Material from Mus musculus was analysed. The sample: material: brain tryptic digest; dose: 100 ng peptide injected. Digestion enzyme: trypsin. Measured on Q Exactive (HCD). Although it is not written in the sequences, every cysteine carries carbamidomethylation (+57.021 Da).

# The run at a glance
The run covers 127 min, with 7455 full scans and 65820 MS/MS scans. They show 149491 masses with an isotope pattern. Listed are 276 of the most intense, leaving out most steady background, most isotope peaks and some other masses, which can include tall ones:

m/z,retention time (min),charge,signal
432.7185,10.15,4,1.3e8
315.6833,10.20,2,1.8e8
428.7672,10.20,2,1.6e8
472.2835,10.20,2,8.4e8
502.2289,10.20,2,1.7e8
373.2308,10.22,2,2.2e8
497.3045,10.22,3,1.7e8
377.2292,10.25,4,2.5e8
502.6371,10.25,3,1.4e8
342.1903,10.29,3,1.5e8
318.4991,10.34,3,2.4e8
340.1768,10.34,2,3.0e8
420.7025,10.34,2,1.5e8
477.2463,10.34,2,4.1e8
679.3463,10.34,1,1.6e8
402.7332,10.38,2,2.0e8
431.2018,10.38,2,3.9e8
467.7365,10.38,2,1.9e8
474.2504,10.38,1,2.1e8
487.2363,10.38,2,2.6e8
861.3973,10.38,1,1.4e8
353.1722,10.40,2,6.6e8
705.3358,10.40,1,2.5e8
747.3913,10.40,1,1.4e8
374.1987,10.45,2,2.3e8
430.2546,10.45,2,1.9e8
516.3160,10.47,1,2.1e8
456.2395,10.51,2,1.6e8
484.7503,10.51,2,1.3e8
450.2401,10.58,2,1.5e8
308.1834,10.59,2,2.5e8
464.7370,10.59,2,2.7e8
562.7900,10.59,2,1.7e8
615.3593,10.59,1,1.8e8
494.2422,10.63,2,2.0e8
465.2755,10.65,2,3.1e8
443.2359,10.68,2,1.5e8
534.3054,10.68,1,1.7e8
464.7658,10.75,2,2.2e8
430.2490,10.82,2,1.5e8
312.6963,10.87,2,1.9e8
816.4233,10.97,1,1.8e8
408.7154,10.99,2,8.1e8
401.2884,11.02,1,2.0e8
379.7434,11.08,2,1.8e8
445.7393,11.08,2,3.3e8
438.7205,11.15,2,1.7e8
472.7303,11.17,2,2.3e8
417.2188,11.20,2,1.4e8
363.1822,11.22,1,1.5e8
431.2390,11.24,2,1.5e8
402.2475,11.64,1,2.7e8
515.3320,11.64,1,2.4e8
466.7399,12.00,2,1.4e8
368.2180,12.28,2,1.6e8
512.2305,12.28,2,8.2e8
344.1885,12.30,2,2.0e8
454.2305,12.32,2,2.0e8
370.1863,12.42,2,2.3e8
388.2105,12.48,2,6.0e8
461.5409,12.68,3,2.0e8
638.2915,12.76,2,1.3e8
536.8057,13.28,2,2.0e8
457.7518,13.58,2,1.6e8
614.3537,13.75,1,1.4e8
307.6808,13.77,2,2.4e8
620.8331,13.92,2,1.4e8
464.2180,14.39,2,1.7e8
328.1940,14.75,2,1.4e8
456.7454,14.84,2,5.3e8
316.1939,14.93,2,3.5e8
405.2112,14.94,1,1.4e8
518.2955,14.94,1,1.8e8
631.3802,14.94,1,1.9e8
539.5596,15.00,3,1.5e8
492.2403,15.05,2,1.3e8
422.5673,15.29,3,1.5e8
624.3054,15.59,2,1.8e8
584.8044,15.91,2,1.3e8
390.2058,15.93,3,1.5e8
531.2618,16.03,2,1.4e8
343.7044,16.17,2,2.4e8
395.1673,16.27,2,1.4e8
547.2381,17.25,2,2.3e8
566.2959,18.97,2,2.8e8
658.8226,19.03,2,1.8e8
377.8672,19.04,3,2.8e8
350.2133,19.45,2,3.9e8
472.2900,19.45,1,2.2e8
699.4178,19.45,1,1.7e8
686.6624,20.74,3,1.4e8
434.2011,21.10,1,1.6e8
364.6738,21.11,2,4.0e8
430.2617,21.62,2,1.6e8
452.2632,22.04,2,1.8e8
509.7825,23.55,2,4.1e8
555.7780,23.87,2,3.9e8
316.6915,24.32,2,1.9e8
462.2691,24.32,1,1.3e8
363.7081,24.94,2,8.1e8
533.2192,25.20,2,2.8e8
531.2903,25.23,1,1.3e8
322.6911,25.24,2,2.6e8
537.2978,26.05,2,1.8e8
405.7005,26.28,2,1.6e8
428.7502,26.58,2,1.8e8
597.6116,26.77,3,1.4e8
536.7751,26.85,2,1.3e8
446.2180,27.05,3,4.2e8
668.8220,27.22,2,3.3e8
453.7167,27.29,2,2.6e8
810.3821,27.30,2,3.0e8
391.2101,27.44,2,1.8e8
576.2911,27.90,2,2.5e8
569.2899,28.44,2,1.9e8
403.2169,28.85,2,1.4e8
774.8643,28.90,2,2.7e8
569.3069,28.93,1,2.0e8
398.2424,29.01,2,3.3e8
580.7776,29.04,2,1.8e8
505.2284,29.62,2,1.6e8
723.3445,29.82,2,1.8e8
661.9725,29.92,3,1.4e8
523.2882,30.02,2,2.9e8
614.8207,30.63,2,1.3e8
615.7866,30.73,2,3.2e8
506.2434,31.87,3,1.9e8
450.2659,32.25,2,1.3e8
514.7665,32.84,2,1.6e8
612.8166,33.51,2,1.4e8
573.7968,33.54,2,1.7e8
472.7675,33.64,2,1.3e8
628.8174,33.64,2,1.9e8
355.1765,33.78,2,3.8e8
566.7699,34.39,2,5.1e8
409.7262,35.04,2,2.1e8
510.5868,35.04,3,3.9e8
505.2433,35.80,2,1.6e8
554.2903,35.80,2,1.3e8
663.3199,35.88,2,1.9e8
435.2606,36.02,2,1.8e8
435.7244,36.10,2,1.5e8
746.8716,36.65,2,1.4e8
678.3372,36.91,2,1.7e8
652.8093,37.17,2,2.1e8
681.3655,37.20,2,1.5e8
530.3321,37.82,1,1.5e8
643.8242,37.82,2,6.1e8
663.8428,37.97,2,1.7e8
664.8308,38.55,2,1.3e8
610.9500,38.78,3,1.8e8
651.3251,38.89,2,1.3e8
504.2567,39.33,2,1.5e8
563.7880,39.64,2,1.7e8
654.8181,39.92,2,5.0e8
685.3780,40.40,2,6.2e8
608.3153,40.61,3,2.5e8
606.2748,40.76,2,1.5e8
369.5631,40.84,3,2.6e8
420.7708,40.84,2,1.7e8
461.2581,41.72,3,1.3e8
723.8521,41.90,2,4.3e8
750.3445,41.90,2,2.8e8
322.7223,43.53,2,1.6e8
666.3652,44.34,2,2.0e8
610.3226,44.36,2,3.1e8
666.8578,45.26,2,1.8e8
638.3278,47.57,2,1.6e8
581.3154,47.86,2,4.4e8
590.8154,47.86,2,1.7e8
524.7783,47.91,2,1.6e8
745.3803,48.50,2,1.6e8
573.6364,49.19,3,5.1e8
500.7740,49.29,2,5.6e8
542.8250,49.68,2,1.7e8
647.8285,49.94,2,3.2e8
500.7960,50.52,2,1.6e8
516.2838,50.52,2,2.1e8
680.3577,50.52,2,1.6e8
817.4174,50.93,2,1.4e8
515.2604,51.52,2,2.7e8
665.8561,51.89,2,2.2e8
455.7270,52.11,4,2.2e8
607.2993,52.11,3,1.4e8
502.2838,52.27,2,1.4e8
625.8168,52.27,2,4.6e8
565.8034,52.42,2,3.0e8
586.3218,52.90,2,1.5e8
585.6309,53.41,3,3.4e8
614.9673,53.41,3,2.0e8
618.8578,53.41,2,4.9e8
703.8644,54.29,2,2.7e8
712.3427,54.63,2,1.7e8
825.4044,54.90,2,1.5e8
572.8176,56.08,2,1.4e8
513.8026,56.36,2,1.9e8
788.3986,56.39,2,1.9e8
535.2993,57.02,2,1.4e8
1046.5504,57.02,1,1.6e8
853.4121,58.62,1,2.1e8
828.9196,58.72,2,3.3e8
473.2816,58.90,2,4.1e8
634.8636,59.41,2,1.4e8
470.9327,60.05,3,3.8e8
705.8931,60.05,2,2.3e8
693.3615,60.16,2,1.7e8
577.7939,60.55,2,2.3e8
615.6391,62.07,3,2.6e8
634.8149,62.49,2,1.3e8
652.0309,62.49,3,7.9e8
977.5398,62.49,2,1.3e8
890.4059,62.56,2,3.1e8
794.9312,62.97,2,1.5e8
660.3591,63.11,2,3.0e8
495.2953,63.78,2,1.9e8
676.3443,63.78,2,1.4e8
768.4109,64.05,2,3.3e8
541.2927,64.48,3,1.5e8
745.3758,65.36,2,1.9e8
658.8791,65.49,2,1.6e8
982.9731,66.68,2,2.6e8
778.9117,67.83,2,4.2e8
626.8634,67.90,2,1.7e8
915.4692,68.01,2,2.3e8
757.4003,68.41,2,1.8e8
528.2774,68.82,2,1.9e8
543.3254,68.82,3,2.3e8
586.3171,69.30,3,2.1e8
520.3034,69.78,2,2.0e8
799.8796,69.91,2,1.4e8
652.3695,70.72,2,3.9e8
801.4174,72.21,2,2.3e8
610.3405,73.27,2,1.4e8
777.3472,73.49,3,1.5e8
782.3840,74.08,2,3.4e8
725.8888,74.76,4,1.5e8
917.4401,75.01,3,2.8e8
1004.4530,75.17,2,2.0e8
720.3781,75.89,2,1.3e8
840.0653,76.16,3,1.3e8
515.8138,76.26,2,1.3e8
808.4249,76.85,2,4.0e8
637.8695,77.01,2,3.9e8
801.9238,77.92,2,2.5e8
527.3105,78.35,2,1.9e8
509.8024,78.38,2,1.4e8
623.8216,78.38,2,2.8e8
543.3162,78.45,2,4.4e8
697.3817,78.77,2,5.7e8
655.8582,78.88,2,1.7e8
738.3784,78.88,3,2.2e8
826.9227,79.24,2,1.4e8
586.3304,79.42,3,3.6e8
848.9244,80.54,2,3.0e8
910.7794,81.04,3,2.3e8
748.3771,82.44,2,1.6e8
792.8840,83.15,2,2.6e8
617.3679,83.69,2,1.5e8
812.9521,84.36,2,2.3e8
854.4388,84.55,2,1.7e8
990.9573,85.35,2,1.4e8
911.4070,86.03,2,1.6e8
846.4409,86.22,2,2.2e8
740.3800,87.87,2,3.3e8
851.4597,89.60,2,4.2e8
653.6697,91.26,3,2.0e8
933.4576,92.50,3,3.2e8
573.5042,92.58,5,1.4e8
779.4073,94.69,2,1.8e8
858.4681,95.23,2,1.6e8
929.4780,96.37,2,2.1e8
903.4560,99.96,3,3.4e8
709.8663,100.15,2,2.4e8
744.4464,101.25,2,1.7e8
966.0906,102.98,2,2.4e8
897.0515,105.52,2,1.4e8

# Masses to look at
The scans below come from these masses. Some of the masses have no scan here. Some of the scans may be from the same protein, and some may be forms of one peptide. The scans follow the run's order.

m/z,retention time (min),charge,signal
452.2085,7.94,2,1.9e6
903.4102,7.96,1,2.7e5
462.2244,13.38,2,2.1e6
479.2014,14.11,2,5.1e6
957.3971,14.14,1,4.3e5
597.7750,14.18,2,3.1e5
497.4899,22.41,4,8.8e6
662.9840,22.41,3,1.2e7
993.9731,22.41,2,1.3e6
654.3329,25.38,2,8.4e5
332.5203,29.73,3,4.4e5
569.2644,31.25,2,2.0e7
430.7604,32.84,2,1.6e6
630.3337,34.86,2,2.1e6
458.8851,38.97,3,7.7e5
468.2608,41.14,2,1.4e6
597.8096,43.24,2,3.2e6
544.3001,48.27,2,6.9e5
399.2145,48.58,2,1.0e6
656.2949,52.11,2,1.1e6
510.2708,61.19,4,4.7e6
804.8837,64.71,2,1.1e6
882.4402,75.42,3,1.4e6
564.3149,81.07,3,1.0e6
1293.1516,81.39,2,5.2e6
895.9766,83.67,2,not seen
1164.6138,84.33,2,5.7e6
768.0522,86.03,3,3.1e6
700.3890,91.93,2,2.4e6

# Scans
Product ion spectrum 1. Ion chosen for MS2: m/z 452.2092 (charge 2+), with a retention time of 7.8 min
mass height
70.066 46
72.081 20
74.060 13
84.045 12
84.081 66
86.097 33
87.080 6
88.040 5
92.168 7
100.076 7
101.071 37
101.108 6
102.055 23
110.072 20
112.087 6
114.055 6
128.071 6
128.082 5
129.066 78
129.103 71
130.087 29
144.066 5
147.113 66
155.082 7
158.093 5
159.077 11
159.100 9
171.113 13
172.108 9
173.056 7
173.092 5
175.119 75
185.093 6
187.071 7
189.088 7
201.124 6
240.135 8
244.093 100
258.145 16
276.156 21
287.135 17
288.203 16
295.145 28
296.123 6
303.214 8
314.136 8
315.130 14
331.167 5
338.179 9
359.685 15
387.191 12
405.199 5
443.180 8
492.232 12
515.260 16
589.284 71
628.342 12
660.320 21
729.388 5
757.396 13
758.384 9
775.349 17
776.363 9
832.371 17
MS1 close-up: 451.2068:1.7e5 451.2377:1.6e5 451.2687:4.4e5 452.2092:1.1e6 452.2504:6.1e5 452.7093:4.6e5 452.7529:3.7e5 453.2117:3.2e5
Ion assignments:
244.093,b3+
129.066,b2+
589.284,y5+
129.103,y1-H2O+
147.113,y1+
84.081,immonium K-NH3
70.066,immonium P
101.071,a2+
130.087,y1-NH3+
295.145,y5++
102.055,immonium E
660.320,y6+
276.156,y2+
287.135,a4+
775.349,y7+
832.371,y8+
258.145,y2-H2O+
315.130,b4+
387.191,y3-H2O+
492.232,y4+
84.045,immonium E-H2O
159.077,int DA-CO
443.180,int PSEE
314.136,int PSE
173.056,int GD
187.071,int DA
101.108,immonium K
296.123,int PSE-H2O
185.093,int PS
88.040,immonium D
405.199,y3+
Best hit: AGDAPSEEK
Confidence: almost certain

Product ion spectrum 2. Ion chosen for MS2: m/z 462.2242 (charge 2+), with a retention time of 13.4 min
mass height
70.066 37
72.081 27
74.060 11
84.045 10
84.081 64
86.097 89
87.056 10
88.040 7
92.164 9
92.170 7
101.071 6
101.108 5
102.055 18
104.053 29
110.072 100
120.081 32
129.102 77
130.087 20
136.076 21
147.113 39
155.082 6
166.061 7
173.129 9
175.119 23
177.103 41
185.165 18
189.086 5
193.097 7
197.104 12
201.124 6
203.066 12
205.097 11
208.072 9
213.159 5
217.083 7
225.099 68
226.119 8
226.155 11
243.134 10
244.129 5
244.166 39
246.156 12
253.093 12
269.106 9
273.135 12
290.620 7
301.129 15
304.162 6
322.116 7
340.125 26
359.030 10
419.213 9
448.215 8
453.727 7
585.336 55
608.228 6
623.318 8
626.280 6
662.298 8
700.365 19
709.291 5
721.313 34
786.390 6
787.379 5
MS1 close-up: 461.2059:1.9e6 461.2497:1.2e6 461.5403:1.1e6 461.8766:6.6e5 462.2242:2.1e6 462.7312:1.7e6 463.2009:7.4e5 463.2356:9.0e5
Ion assignments:
110.072,immonium H
129.102,y1-H2O+
84.081,immonium K-NH3
147.113,y1+
120.081,immonium F
136.076,immonium Y
130.087,y1-NH3+
301.129,b2+
273.135,a2+
74.060,immonium T
87.056,immonium N
623.318,y6+
786.390,y7+
101.108,immonium K
244.129,y2-NH3+
Best hit: HYGGFTNK
Confidence: highly likely

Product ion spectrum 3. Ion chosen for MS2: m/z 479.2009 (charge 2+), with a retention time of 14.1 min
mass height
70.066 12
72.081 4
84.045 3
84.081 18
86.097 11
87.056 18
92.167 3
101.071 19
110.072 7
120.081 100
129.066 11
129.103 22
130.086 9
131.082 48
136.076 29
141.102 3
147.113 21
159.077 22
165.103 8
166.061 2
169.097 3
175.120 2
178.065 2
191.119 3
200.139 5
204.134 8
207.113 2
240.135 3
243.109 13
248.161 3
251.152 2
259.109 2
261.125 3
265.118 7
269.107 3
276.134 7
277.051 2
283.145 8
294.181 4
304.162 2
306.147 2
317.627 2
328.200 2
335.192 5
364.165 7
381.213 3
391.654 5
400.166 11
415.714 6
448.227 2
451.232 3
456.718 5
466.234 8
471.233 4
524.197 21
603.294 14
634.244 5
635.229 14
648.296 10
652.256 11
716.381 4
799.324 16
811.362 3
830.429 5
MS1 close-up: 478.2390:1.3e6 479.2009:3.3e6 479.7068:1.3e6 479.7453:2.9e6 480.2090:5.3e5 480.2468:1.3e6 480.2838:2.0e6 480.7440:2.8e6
Ion assignments:
120.081,immonium F
131.082,a2+
129.103,y1-H2O+
159.077,b2+
524.197,y4+
147.113,y1+
101.071,immonium Q
84.081,immonium K-NH3
799.324,y6+
635.229,y5-NH3+
400.166,y6++
652.256,y5+
130.086,y1-NH3+
204.134,y2+
364.165,y3+
276.134,int FQ
391.654,y6-NH3++
84.045,immonium Q-NH3
306.147,b3+
Best hit: SAFQCCGK
Confidence: almost certain

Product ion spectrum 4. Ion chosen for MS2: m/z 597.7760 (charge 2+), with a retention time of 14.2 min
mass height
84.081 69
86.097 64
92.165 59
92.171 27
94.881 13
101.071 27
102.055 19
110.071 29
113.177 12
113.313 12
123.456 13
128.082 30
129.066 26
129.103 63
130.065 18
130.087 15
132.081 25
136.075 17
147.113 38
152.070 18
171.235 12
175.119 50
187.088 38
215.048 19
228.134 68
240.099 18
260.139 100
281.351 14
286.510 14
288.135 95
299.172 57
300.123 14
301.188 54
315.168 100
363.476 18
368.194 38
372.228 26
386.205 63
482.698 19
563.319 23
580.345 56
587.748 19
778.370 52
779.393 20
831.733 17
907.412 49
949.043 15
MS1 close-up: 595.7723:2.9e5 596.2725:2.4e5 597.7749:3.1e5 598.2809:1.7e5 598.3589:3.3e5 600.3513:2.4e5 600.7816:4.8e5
Ion assignments:
260.139,a2+
288.135,b2+
84.081,immonium K-NH3
129.103,y1-H2O+
778.370,y8+
907.412,y9+
147.113,y1+
102.055,immonium E
130.087,y1-NH3+
Best hit: TWESSGANNTK
Confidence: highly likely

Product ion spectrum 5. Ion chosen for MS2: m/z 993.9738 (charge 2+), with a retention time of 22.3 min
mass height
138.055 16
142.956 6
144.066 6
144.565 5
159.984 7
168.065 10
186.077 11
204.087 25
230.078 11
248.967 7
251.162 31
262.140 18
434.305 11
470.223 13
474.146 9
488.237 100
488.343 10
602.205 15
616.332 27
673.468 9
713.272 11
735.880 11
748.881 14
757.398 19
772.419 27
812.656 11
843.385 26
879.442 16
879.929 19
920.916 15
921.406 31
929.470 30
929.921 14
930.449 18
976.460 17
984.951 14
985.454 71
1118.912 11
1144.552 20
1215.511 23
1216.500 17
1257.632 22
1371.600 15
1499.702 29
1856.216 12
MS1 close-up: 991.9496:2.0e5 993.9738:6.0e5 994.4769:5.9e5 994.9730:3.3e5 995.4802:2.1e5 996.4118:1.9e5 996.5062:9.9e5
Ion assignments:
488.237,y4+
985.454,prec-NH3++
1499.702,b13+
616.332,y5+
772.419,y7+
843.385,b7+
1215.511,b10+
1257.632,y11+
1144.552,y10+
757.398,y13++
262.140,y2+
879.442,y15++
1371.600,b12+
602.205,b5+
920.916,b16++
748.881,y13-NH3++
984.951,prec-H2O++
470.223,y4-H2O+
713.272,b6-NH3+
230.078,b2+
474.146,b4+
Best hit: NDEDQKIEQDGVKPEDK
Confidence: almost certain

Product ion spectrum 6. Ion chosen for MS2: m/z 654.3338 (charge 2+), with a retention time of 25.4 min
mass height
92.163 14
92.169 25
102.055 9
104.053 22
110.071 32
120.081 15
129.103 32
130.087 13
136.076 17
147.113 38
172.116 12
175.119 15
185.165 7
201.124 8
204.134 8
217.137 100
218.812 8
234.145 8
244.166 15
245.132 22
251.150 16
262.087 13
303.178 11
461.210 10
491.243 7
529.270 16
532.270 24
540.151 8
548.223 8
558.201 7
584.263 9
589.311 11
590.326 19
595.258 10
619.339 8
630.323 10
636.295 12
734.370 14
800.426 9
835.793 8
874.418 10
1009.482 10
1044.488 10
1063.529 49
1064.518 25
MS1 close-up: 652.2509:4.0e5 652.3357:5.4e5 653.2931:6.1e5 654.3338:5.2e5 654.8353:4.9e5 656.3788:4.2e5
Ion assignments:
217.137,a2+
1063.529,y10+
147.113,y1+
129.103,y1-H2O+
532.270,y10++
245.132,b2+
104.053,immonium M
734.370,y7+
130.087,y1-NH3+
461.210,b4+
102.055,immonium E
201.124,int IS
619.339,y6+
204.134,y2+
491.243,y5+
Best hit: MISEIDKEGTGK
Confidence: almost certain

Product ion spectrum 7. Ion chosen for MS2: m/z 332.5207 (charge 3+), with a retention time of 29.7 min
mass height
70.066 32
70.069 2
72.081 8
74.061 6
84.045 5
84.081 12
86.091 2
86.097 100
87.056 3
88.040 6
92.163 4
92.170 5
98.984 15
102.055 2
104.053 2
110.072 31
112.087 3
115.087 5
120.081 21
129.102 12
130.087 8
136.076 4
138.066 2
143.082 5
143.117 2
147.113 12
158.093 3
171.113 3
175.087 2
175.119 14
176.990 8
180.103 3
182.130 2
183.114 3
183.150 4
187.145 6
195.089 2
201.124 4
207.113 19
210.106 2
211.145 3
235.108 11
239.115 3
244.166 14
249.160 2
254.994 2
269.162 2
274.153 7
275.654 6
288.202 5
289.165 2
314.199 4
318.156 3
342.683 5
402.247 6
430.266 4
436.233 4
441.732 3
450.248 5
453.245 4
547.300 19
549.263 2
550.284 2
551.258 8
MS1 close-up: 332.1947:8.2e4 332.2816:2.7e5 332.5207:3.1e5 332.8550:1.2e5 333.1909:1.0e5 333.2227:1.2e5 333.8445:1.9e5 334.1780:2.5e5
Ion assignments:
86.097,immonium L/I
70.066,immonium P
110.072,immonium H
120.081,immonium F
547.300,y5+
175.119,y1+
274.153,y5++
74.061,immonium T
342.683,y6++
450.248,y4+
183.150,a2+
441.732,y8++
239.115,int TH
211.145,b2+
158.093,y1-NH3+
112.087,immonium R-NH3
Best hit: LPTHPGFAR
Confidence: almost certain

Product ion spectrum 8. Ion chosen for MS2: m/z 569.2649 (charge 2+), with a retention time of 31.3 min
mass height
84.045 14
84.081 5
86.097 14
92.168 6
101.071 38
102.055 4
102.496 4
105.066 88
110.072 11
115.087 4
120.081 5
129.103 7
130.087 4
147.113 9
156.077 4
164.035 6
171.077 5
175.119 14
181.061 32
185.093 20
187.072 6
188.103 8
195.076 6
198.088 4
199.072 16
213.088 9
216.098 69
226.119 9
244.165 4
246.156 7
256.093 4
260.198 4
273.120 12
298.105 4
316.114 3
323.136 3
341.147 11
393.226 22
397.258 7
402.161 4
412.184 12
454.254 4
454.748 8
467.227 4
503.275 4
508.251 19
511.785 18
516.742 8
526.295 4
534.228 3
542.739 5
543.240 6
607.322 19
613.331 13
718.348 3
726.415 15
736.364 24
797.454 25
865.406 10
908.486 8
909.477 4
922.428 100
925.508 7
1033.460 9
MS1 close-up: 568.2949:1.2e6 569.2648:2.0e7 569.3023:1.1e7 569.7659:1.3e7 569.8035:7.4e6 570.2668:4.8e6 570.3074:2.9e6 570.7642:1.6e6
Ion assignments:
922.428,y8+
216.098,b2+
101.071,immonium Q
736.364,y6+
393.226,y3+
508.251,y4+
607.322,y5+
199.072,b2-NH3+
84.045,immonium E-H2O
175.119,y1+
273.120,b3+
865.406,y7+
1033.460,y9-NH3+
188.103,a2+
516.742,y9-H2O++
246.156,y2+
187.072,int GE
120.081,immonium F
102.055,immonium E
198.088,b2-H2O+
402.161,b4+
298.105,int GEE-H2O
256.093,b3-NH3+
316.114,int GEE
718.348,y6-H2O+
Best hit: SQGEEVDFAR
Confidence: almost certain

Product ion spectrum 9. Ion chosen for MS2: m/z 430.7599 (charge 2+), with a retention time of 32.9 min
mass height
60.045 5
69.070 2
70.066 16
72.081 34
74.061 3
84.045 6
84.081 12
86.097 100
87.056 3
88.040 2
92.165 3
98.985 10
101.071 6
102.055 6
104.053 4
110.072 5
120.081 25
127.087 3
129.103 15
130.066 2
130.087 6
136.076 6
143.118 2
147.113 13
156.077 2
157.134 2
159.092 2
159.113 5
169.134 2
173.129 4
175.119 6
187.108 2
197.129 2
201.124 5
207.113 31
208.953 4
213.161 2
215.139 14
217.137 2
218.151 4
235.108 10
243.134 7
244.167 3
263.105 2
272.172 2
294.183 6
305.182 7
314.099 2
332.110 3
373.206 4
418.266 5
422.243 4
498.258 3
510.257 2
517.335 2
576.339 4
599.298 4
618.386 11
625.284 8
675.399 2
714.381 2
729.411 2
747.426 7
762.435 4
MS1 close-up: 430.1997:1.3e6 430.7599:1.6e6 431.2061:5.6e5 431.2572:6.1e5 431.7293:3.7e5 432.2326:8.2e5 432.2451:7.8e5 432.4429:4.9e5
Ion assignments:
86.097,immonium L/I
72.081,immonium V
129.103,y1-H2O+
215.139,a2+
147.113,y1+
84.081,immonium K-NH3
618.386,y6+
243.134,b2+
305.182,y3+
747.426,y7+
130.087,y1-NH3+
84.045,immonium E-H2O
102.055,immonium E
418.266,y4+
60.045,immonium S
201.124,y2-NH3+
218.151,y2+
422.243,prec-NH3++
74.061,immonium T
729.411,y7-H2O+
517.335,y5+
213.161,int VI
Best hit: IETVISAK
Confidence: almost certain

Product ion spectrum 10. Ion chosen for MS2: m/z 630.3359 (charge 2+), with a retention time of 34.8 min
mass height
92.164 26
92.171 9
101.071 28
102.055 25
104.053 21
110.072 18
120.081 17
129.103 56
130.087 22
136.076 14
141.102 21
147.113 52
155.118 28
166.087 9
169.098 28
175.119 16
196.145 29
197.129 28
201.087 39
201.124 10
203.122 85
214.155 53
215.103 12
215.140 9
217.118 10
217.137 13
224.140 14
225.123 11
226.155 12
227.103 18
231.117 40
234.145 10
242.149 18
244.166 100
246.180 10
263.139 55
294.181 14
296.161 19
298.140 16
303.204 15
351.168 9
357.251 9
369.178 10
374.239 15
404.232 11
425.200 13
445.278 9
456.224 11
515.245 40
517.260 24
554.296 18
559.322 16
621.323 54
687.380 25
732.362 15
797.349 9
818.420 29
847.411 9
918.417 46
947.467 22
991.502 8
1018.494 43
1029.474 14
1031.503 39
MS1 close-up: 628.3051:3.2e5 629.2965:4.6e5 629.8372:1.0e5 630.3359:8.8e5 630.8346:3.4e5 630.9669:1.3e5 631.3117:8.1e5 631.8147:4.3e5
Ion assignments:
129.103,y1-H2O+
621.323,prec-H2O++
214.155,a2+
147.113,y1+
1018.494,y10+
818.420,y8+
101.071,a1+
687.380,y7+
102.055,immonium E
130.087,y1-NH3+
947.467,y9+
104.053,immonium M
296.161,b3-NH3+
242.149,b2+
559.322,y6+
303.204,y3+
374.239,y4+
224.140,b2-H2O+
425.200,b4-NH3+
225.123,b2-NH3+
246.180,y2+
797.349,b7-H2O+
445.278,y5+
Best hit: QLAEMQNAAGVK
Confidence: highly likely

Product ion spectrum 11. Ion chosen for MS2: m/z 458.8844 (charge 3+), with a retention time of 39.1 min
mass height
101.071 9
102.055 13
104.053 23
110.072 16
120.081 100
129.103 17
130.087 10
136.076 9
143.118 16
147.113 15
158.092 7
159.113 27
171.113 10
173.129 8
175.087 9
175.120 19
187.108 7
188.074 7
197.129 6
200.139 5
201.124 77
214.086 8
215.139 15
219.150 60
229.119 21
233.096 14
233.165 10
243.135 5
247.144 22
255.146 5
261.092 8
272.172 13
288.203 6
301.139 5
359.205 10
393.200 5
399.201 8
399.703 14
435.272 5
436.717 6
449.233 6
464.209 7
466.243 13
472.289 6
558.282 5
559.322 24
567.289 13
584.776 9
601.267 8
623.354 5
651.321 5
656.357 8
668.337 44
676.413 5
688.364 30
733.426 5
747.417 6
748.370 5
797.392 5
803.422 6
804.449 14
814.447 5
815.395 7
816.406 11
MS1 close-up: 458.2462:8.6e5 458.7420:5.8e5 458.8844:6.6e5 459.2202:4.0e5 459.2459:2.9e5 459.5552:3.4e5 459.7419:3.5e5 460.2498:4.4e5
Ion assignments:
104.053,immonium M
175.120,y1+
110.072,immonium H
233.096,a2+
102.055,immonium E
261.092,b2+
601.267,y5+
158.092,y1-NH3+
464.209,y4+
436.717,y8++
393.200,y7++
301.139,y5++
Best hit: MELESALHDSSR
Confidence: highly likely

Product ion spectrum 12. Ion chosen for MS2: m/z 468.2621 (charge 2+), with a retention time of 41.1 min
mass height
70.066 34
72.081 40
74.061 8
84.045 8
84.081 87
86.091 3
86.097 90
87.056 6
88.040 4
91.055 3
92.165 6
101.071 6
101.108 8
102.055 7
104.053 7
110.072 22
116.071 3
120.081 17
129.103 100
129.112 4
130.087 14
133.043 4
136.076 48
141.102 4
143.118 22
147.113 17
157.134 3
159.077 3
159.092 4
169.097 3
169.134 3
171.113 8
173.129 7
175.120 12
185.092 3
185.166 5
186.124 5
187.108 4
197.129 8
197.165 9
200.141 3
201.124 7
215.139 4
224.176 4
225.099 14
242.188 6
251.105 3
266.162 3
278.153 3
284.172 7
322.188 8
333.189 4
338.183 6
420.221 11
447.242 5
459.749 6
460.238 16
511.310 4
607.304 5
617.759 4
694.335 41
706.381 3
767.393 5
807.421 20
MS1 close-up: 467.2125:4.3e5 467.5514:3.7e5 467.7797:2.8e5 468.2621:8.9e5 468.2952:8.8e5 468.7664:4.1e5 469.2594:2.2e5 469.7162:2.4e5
Ion assignments:
86.097,immonium L/I
84.081,immonium K-NH3
694.335,y6+
70.066,immonium P
807.421,y7+
120.081,immonium F
460.238,y4+
175.120,y1+
101.108,a1+
104.053,immonium M
242.188,b2+
459.749,prec-NH3++
607.304,y5+
224.176,b2-H2O+
129.112,immonium R
Best hit: KLSFPMGR
Confidence: almost certain

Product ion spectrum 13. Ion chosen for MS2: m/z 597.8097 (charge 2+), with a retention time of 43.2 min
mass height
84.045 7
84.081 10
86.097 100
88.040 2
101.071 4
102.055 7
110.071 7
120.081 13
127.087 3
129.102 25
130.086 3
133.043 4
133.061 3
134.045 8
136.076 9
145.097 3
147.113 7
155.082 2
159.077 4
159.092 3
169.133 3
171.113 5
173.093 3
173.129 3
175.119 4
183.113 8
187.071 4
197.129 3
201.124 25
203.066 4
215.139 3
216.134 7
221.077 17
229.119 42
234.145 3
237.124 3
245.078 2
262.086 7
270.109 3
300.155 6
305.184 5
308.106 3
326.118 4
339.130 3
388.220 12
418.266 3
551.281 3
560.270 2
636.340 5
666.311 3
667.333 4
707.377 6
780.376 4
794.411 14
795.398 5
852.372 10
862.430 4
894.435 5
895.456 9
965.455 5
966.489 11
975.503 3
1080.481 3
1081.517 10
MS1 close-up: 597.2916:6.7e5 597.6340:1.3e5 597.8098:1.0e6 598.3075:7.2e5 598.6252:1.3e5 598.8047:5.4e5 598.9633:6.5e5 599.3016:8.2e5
Ion assignments:
86.097,immonium L/I
229.119,b2+
129.102,y1-H2O+
201.124,a2+
794.411,y8+
966.489,y10+
84.081,immonium K-NH3
1081.517,y11+
895.456,y9+
147.113,y1+
216.134,y2-H2O+
300.155,b3+
707.377,y7+
636.340,y6+
305.184,y3+
187.071,int DA
159.077,int SA
234.145,y2+
173.093,int AT
130.086,y1-NH3+
145.097,int AT-CO
418.266,y4+
88.040,immonium D
155.082,int AT-H2O
Best hit: IDATSASMLASK
Confidence: almost certain

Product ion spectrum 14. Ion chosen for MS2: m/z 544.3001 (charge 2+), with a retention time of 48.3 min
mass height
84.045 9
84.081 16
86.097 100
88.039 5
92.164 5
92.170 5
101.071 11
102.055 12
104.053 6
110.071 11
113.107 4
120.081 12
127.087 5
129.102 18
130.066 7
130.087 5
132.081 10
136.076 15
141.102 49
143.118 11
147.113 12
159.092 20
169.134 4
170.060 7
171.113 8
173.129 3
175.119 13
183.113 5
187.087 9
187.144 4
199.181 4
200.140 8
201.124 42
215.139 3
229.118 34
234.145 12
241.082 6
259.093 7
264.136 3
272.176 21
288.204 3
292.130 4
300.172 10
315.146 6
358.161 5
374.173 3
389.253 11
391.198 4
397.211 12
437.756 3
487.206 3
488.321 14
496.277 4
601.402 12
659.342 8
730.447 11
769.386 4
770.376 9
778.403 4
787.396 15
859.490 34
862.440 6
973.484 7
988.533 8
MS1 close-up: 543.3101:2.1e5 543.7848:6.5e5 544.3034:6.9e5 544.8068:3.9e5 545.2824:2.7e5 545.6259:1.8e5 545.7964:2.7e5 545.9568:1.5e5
Ion assignments:
86.097,immonium L/I
201.124,a2+
859.490,y7+
229.118,b2+
488.321,y4+
175.119,y1+
601.402,y5+
102.055,immonium E
389.253,y3+
730.447,y6+
84.045,immonium E-H2O
988.533,y8+
358.161,b3+
487.206,b4+
288.204,y2+
Best hit: VEEEIVTLR
Confidence: highly likely

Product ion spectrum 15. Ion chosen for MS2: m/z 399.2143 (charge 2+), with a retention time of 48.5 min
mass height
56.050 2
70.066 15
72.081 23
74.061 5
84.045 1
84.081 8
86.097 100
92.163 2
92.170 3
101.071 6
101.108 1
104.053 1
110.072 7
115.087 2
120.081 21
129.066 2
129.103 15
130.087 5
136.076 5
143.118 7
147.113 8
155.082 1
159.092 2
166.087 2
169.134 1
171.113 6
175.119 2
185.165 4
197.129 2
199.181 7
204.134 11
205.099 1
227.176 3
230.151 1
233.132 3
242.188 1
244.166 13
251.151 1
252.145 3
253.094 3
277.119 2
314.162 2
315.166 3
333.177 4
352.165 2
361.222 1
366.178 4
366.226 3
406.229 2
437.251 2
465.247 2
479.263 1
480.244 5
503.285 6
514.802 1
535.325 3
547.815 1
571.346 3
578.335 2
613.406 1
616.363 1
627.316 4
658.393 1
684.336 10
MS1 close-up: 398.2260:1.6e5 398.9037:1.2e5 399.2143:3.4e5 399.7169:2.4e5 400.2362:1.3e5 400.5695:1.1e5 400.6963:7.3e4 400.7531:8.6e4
Ion assignments:
86.097,immonium L/I
120.081,immonium F
129.103,y1-H2O+
204.134,y2+
684.336,y6+
84.081,immonium K-NH3
147.113,y1+
143.118,a2+
171.113,b2+
480.244,y4+
130.087,y1-NH3+
333.177,y3+
627.316,y5+
315.166,y3-H2O+
465.247,b4+
314.162,y5++
352.165,int GFF
277.119,int FE
84.045,immonium E-H2O
101.108,immonium K
205.099,int GF
Best hit: LGFFEGK
Confidence: almost certain

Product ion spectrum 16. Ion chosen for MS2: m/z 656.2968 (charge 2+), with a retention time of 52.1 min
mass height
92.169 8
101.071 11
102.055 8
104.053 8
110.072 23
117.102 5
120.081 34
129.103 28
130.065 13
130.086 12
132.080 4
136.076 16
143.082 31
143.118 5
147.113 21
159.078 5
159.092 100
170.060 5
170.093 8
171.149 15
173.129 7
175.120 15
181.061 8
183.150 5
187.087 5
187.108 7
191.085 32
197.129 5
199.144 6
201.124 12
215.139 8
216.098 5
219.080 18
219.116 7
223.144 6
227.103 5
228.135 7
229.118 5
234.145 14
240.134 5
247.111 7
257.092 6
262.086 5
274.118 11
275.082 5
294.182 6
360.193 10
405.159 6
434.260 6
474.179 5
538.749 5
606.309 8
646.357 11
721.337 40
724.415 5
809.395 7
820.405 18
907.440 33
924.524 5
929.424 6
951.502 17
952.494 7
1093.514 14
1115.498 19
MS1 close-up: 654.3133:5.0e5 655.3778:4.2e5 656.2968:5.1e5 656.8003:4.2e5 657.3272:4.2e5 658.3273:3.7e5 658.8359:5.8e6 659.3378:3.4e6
Ion assignments:
159.092,immonium W
721.337,y7+
907.440,y9+
191.085,a2+
129.103,y1-H2O+
147.113,y1+
820.405,y8+
219.080,b2+
1093.514,y10+
234.145,y2+
130.086,y1-NH3+
201.124,int SI
274.118,int WS
104.053,immonium M
606.309,y6+
173.129,int SI-CO
187.108,int SV
434.260,y4+
405.159,b3+
474.179,b4-H2O+
538.749,y10-NH3++
Best hit: SMWSVN(+0.98)GDSISK
Confidence: almost certain

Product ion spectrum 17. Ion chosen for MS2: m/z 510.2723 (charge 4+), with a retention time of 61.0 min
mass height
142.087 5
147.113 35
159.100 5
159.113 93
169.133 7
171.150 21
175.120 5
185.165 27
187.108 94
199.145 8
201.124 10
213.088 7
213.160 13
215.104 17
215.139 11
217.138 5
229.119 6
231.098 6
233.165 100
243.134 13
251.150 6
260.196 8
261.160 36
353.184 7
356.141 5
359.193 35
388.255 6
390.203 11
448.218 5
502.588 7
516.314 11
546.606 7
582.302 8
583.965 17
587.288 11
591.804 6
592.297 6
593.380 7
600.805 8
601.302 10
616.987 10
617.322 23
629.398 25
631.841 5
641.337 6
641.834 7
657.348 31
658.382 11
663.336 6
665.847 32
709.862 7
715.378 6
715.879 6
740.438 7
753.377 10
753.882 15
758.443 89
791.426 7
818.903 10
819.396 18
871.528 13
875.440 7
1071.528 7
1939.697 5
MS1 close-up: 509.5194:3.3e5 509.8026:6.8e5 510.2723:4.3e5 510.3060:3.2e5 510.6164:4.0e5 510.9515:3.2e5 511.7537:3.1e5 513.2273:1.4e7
Ion assignments: no assignments
Best hit: not identified

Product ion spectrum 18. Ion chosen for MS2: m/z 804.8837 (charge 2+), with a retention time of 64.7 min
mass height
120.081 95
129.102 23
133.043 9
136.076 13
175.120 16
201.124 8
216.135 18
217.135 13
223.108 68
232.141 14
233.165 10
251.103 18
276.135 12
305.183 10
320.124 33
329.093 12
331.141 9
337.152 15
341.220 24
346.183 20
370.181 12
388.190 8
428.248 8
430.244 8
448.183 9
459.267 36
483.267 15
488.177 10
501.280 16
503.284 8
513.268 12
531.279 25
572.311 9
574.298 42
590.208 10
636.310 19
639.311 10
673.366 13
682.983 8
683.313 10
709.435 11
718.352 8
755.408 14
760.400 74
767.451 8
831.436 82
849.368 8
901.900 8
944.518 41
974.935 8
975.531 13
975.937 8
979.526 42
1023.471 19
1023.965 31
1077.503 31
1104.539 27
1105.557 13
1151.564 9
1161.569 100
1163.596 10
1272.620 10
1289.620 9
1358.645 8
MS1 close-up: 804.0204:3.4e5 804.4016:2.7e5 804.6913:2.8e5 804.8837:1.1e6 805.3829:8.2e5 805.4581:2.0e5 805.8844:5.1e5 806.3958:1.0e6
Ion assignments:
1161.569,y11+
120.081,immonium F
831.436,y8+
760.400,y7+
574.298,y5+
944.518,y9+
459.267,y4+
320.124,b3+
1104.539,y10+
346.183,y3+
636.310,y12-H2O++
175.120,y1+
232.141,y2+
673.366,y6+
276.135,int FQ
1272.620,y12-NH3+
488.177,b5-NH3+
448.183,b4+
331.141,int GCL
1289.620,y12+
133.043,immonium C(cam)
849.368,b8+
Best hit: DGFQGCLASVDLNGR
Confidence: almost certain

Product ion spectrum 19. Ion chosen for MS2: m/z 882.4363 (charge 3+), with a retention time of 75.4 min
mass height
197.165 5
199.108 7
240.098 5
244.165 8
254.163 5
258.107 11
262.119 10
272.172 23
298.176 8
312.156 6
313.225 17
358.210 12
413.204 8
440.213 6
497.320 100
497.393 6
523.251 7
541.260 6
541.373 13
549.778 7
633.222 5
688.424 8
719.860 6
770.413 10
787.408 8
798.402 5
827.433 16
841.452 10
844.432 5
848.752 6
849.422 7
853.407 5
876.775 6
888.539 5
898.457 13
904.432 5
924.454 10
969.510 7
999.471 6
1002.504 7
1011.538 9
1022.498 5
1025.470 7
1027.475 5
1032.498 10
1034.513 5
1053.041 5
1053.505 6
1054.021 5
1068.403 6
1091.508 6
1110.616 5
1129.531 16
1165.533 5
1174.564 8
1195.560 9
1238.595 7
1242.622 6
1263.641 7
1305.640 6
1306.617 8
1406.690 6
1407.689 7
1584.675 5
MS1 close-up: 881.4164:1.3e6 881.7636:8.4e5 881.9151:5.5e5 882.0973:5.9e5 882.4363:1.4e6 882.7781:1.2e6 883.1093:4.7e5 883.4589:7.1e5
Ion assignments:
497.320,y4+
1129.531,y10+
841.452,y8+
770.413,y7+
924.454,y18++
244.165,y2+
298.176,b3+
413.204,b4+
1174.564,y23++
1263.641,y25-H2O++
969.510,y9+
199.108,b2+
1002.504,y20++
1238.595,b14-H2O+
523.251,b5-H2O+
541.260,b5+
848.752,y25+++
312.156,int PVD
999.471,b11+
876.775,prec-NH3+++
1242.622,y11+
440.213,int PVDQ
254.163,int PR
798.402,b8+
1053.041,y21++
Best hit: TPVDQTGVSGGVASFICQATGDPRPK
Confidence: almost certain

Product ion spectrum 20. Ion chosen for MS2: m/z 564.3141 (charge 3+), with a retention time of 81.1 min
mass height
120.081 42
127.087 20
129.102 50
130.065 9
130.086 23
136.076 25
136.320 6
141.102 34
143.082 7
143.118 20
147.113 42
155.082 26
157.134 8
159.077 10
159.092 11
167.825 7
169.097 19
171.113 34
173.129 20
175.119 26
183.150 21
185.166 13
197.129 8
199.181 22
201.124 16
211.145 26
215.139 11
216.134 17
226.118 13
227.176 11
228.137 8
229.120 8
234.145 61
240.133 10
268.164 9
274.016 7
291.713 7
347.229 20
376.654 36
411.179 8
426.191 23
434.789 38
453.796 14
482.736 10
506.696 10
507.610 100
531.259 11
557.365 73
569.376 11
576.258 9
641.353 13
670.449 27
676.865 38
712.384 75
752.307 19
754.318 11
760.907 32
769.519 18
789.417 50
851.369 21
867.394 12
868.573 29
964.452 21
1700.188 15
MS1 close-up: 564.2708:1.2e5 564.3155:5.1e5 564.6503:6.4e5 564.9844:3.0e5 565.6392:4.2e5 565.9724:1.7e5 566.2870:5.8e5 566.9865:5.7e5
Ion assignments:
507.610,y14+++
712.384,y13++
557.365,y5+
234.145,y2+
129.102,y1-H2O+
789.417,y15++
147.113,y1+
676.865,y12++
171.113,b2+
760.907,y14++
670.449,y6+
130.086,y1-NH3+
347.229,y3+
143.118,a2+
769.519,y7+
216.134,y2-H2O+
453.796,y8++
641.353,y11++
226.118,int GPA
240.133,int PAA
268.164,b3+
Best hit: LGPAAEMDHVIPLLSK
Confidence: almost certain

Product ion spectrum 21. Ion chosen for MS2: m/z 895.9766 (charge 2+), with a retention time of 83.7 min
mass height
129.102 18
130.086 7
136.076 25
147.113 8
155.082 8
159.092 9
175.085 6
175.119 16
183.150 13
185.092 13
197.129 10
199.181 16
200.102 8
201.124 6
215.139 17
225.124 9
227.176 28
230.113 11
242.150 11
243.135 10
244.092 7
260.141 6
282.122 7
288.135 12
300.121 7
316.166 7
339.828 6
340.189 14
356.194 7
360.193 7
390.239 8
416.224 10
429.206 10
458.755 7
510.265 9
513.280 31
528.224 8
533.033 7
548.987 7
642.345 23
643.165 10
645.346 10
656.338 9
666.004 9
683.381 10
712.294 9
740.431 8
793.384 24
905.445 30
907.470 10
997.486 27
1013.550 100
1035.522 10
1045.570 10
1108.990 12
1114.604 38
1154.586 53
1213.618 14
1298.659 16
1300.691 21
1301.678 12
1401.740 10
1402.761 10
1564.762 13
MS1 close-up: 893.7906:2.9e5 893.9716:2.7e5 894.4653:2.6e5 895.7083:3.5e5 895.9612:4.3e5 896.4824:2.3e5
Ion assignments:
1013.550,y9+
1114.604,y10+
227.176,b2+
136.076,immonium Y
1300.691,y11+
175.119,y1+
199.181,a2+
645.346,y5+
1401.740,y12+
159.092,immonium W
390.239,b3+
458.755,y8++
Best hit: ILYTWTPGTLLHYGR
Confidence: highly likely

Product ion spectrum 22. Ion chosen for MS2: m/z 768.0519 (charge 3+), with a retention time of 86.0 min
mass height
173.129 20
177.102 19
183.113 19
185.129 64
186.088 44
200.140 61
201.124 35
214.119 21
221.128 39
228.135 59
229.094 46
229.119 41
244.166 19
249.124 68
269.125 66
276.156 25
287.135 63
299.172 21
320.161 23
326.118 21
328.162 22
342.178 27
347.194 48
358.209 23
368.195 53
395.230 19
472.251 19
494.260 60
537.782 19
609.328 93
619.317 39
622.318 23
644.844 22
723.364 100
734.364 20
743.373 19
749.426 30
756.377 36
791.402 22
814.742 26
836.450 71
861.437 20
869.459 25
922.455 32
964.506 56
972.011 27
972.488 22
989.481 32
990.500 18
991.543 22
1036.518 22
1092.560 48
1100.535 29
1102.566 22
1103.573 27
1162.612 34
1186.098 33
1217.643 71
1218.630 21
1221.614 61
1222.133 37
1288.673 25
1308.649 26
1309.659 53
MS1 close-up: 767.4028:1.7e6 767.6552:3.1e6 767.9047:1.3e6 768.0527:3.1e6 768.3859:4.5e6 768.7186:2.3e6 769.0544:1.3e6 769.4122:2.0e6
Ion assignments:
723.364,y6+
836.450,y7+
269.125,b3-H2O+
287.135,b3+
1221.614,y10+
494.260,y4+
228.135,int GLG
964.506,y8+
368.195,b4-H2O+
1092.560,y9+
347.194,y3+
186.088,b2+
1308.649,y11+
276.156,y2+
320.161,int VYG
622.318,y5+
537.782,y9-H2O++
Best hit: ANTVYGLGFASEQQLTQFAEK
Confidence: almost certain

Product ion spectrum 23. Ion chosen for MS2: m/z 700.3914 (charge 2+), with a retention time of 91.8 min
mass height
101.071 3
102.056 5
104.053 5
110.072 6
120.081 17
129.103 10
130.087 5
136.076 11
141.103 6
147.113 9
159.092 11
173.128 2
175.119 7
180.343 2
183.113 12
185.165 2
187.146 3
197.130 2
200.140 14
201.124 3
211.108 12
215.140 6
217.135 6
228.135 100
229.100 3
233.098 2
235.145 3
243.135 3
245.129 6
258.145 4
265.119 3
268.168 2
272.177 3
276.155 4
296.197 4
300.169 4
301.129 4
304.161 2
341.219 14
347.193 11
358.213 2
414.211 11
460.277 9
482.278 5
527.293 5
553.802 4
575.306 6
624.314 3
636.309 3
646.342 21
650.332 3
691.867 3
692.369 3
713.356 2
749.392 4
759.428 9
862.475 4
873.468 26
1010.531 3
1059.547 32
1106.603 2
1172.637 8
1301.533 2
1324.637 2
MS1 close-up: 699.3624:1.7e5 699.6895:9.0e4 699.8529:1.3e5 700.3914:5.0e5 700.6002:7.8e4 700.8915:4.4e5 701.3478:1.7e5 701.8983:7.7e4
Ion assignments:
228.135,b2+
1059.547,y9+
873.468,y8+
646.342,y6+
341.219,b3+
200.140,a2+
211.108,b2-NH3+
347.193,y3+
159.092,immonium W
129.103,y1-H2O+
147.113,y1+
759.428,y7+
460.277,y4+
1172.637,y10+
575.306,y5+
130.087,y1-NH3+
102.056,immonium E
527.293,b4+
276.155,y2+
300.169,int IW
258.145,y2-H2O+
301.129,int WN
692.369,prec-NH3++ isotope
624.314,b5-NH3+
691.867,prec-NH3++
272.177,int IW-CO
1106.603,b10-H2O+
Best hit: LNIWNIADIAEK
Confidence: almost certain

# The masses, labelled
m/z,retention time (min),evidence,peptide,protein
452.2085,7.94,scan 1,AGDAPSEEK,Gap43
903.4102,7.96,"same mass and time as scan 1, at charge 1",AGDAPSEEK,Gap43
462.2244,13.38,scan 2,HYGGFTNK,Ptprd
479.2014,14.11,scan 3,SAFQCCGK,Tspan2
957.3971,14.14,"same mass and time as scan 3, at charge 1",SAFQCCGK,Tspan2
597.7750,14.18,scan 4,TWESSGANNTK,Ank3
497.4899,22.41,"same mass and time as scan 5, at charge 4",NDEDQKIEQDGVKPEDK,Gap43
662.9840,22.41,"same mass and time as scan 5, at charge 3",NDEDQKIEQDGVKPEDK,Gap43
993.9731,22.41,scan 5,NDEDQKIEQDGVKPEDK,Gap43
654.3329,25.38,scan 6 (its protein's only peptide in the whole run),MISEIDKEGTGK,Cetn2 (rests on one peptide)
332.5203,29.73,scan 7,LPTHPGFAR,Ank3
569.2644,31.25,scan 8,SQGEEVDFAR,Ddah1
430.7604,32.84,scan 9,IETVISAK,Tspan2
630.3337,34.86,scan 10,QLAEMQNAAGVK,Nrxn3
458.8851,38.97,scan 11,MELESALHDSSR,Gpc1
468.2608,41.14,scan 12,KLSFPMGR,Synj1
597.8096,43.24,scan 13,IDATSASMLASK,Pdia4
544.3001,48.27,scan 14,VEEEIVTLR,Tpd52l2
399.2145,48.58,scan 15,LGFFEGK,Map4
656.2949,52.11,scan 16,SMWSVN(+0.98)GDSISK,Synj1
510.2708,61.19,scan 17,unknown,-
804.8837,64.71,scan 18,DGFQGCLASVDLNGR,Nrxn3 (or a close relative)
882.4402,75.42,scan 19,TPVDQTGVSGGVASFICQATGDPRPK,Ptprd
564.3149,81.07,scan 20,LGPAAEMDHVIPLLSK,Kalrn
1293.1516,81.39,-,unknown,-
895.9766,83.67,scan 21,ILYTWTPGTLLHYGR,Synj1
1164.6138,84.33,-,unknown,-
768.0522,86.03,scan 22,ANTVYGLGFASEQQLTQFAEK,Homer3
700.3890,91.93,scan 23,LNIWNIADIAEK,Wdr7

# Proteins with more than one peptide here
- Scans 1 and 5: 2 peptides of Neuromodulin (Gap43, P06837). These scans cover residues 14-30 and 105-113 of its 227 residues.
- Scans 2 and 19: 2 peptides of Receptor-type tyrosine-protein phosphatase delta (Ptprd, Q64487). These scans cover residues 29-54 and 1210-1217 of its 1912 residues.
- Scans 3 and 9: 2 peptides of Tetraspanin-2 (Tspan2, Q922J6). These scans cover residues 147-154 and 178-185 of its 221 residues.
- Scans 4 and 7: 2 peptides of 480-kDa ankyrinG (Ank3, W6PPR4). These scans cover residues 2747-2755 and 2843-2853 of its 4332 residues.
- Scans 10 and 18: 2 peptides of Neurexin-3 (Nrxn3, Q6P9K9). These scans cover residues 625-636 and 1013-1027 of its 1571 residues. 1 of the peptides could also come from a close relative.
- Scans 12, 16 and 21: 3 peptides of Synaptojanin-1 (Synj1, Q8CHC4). These scans cover residues 427-438, 710-717 and 837-851 of its 1574 residues.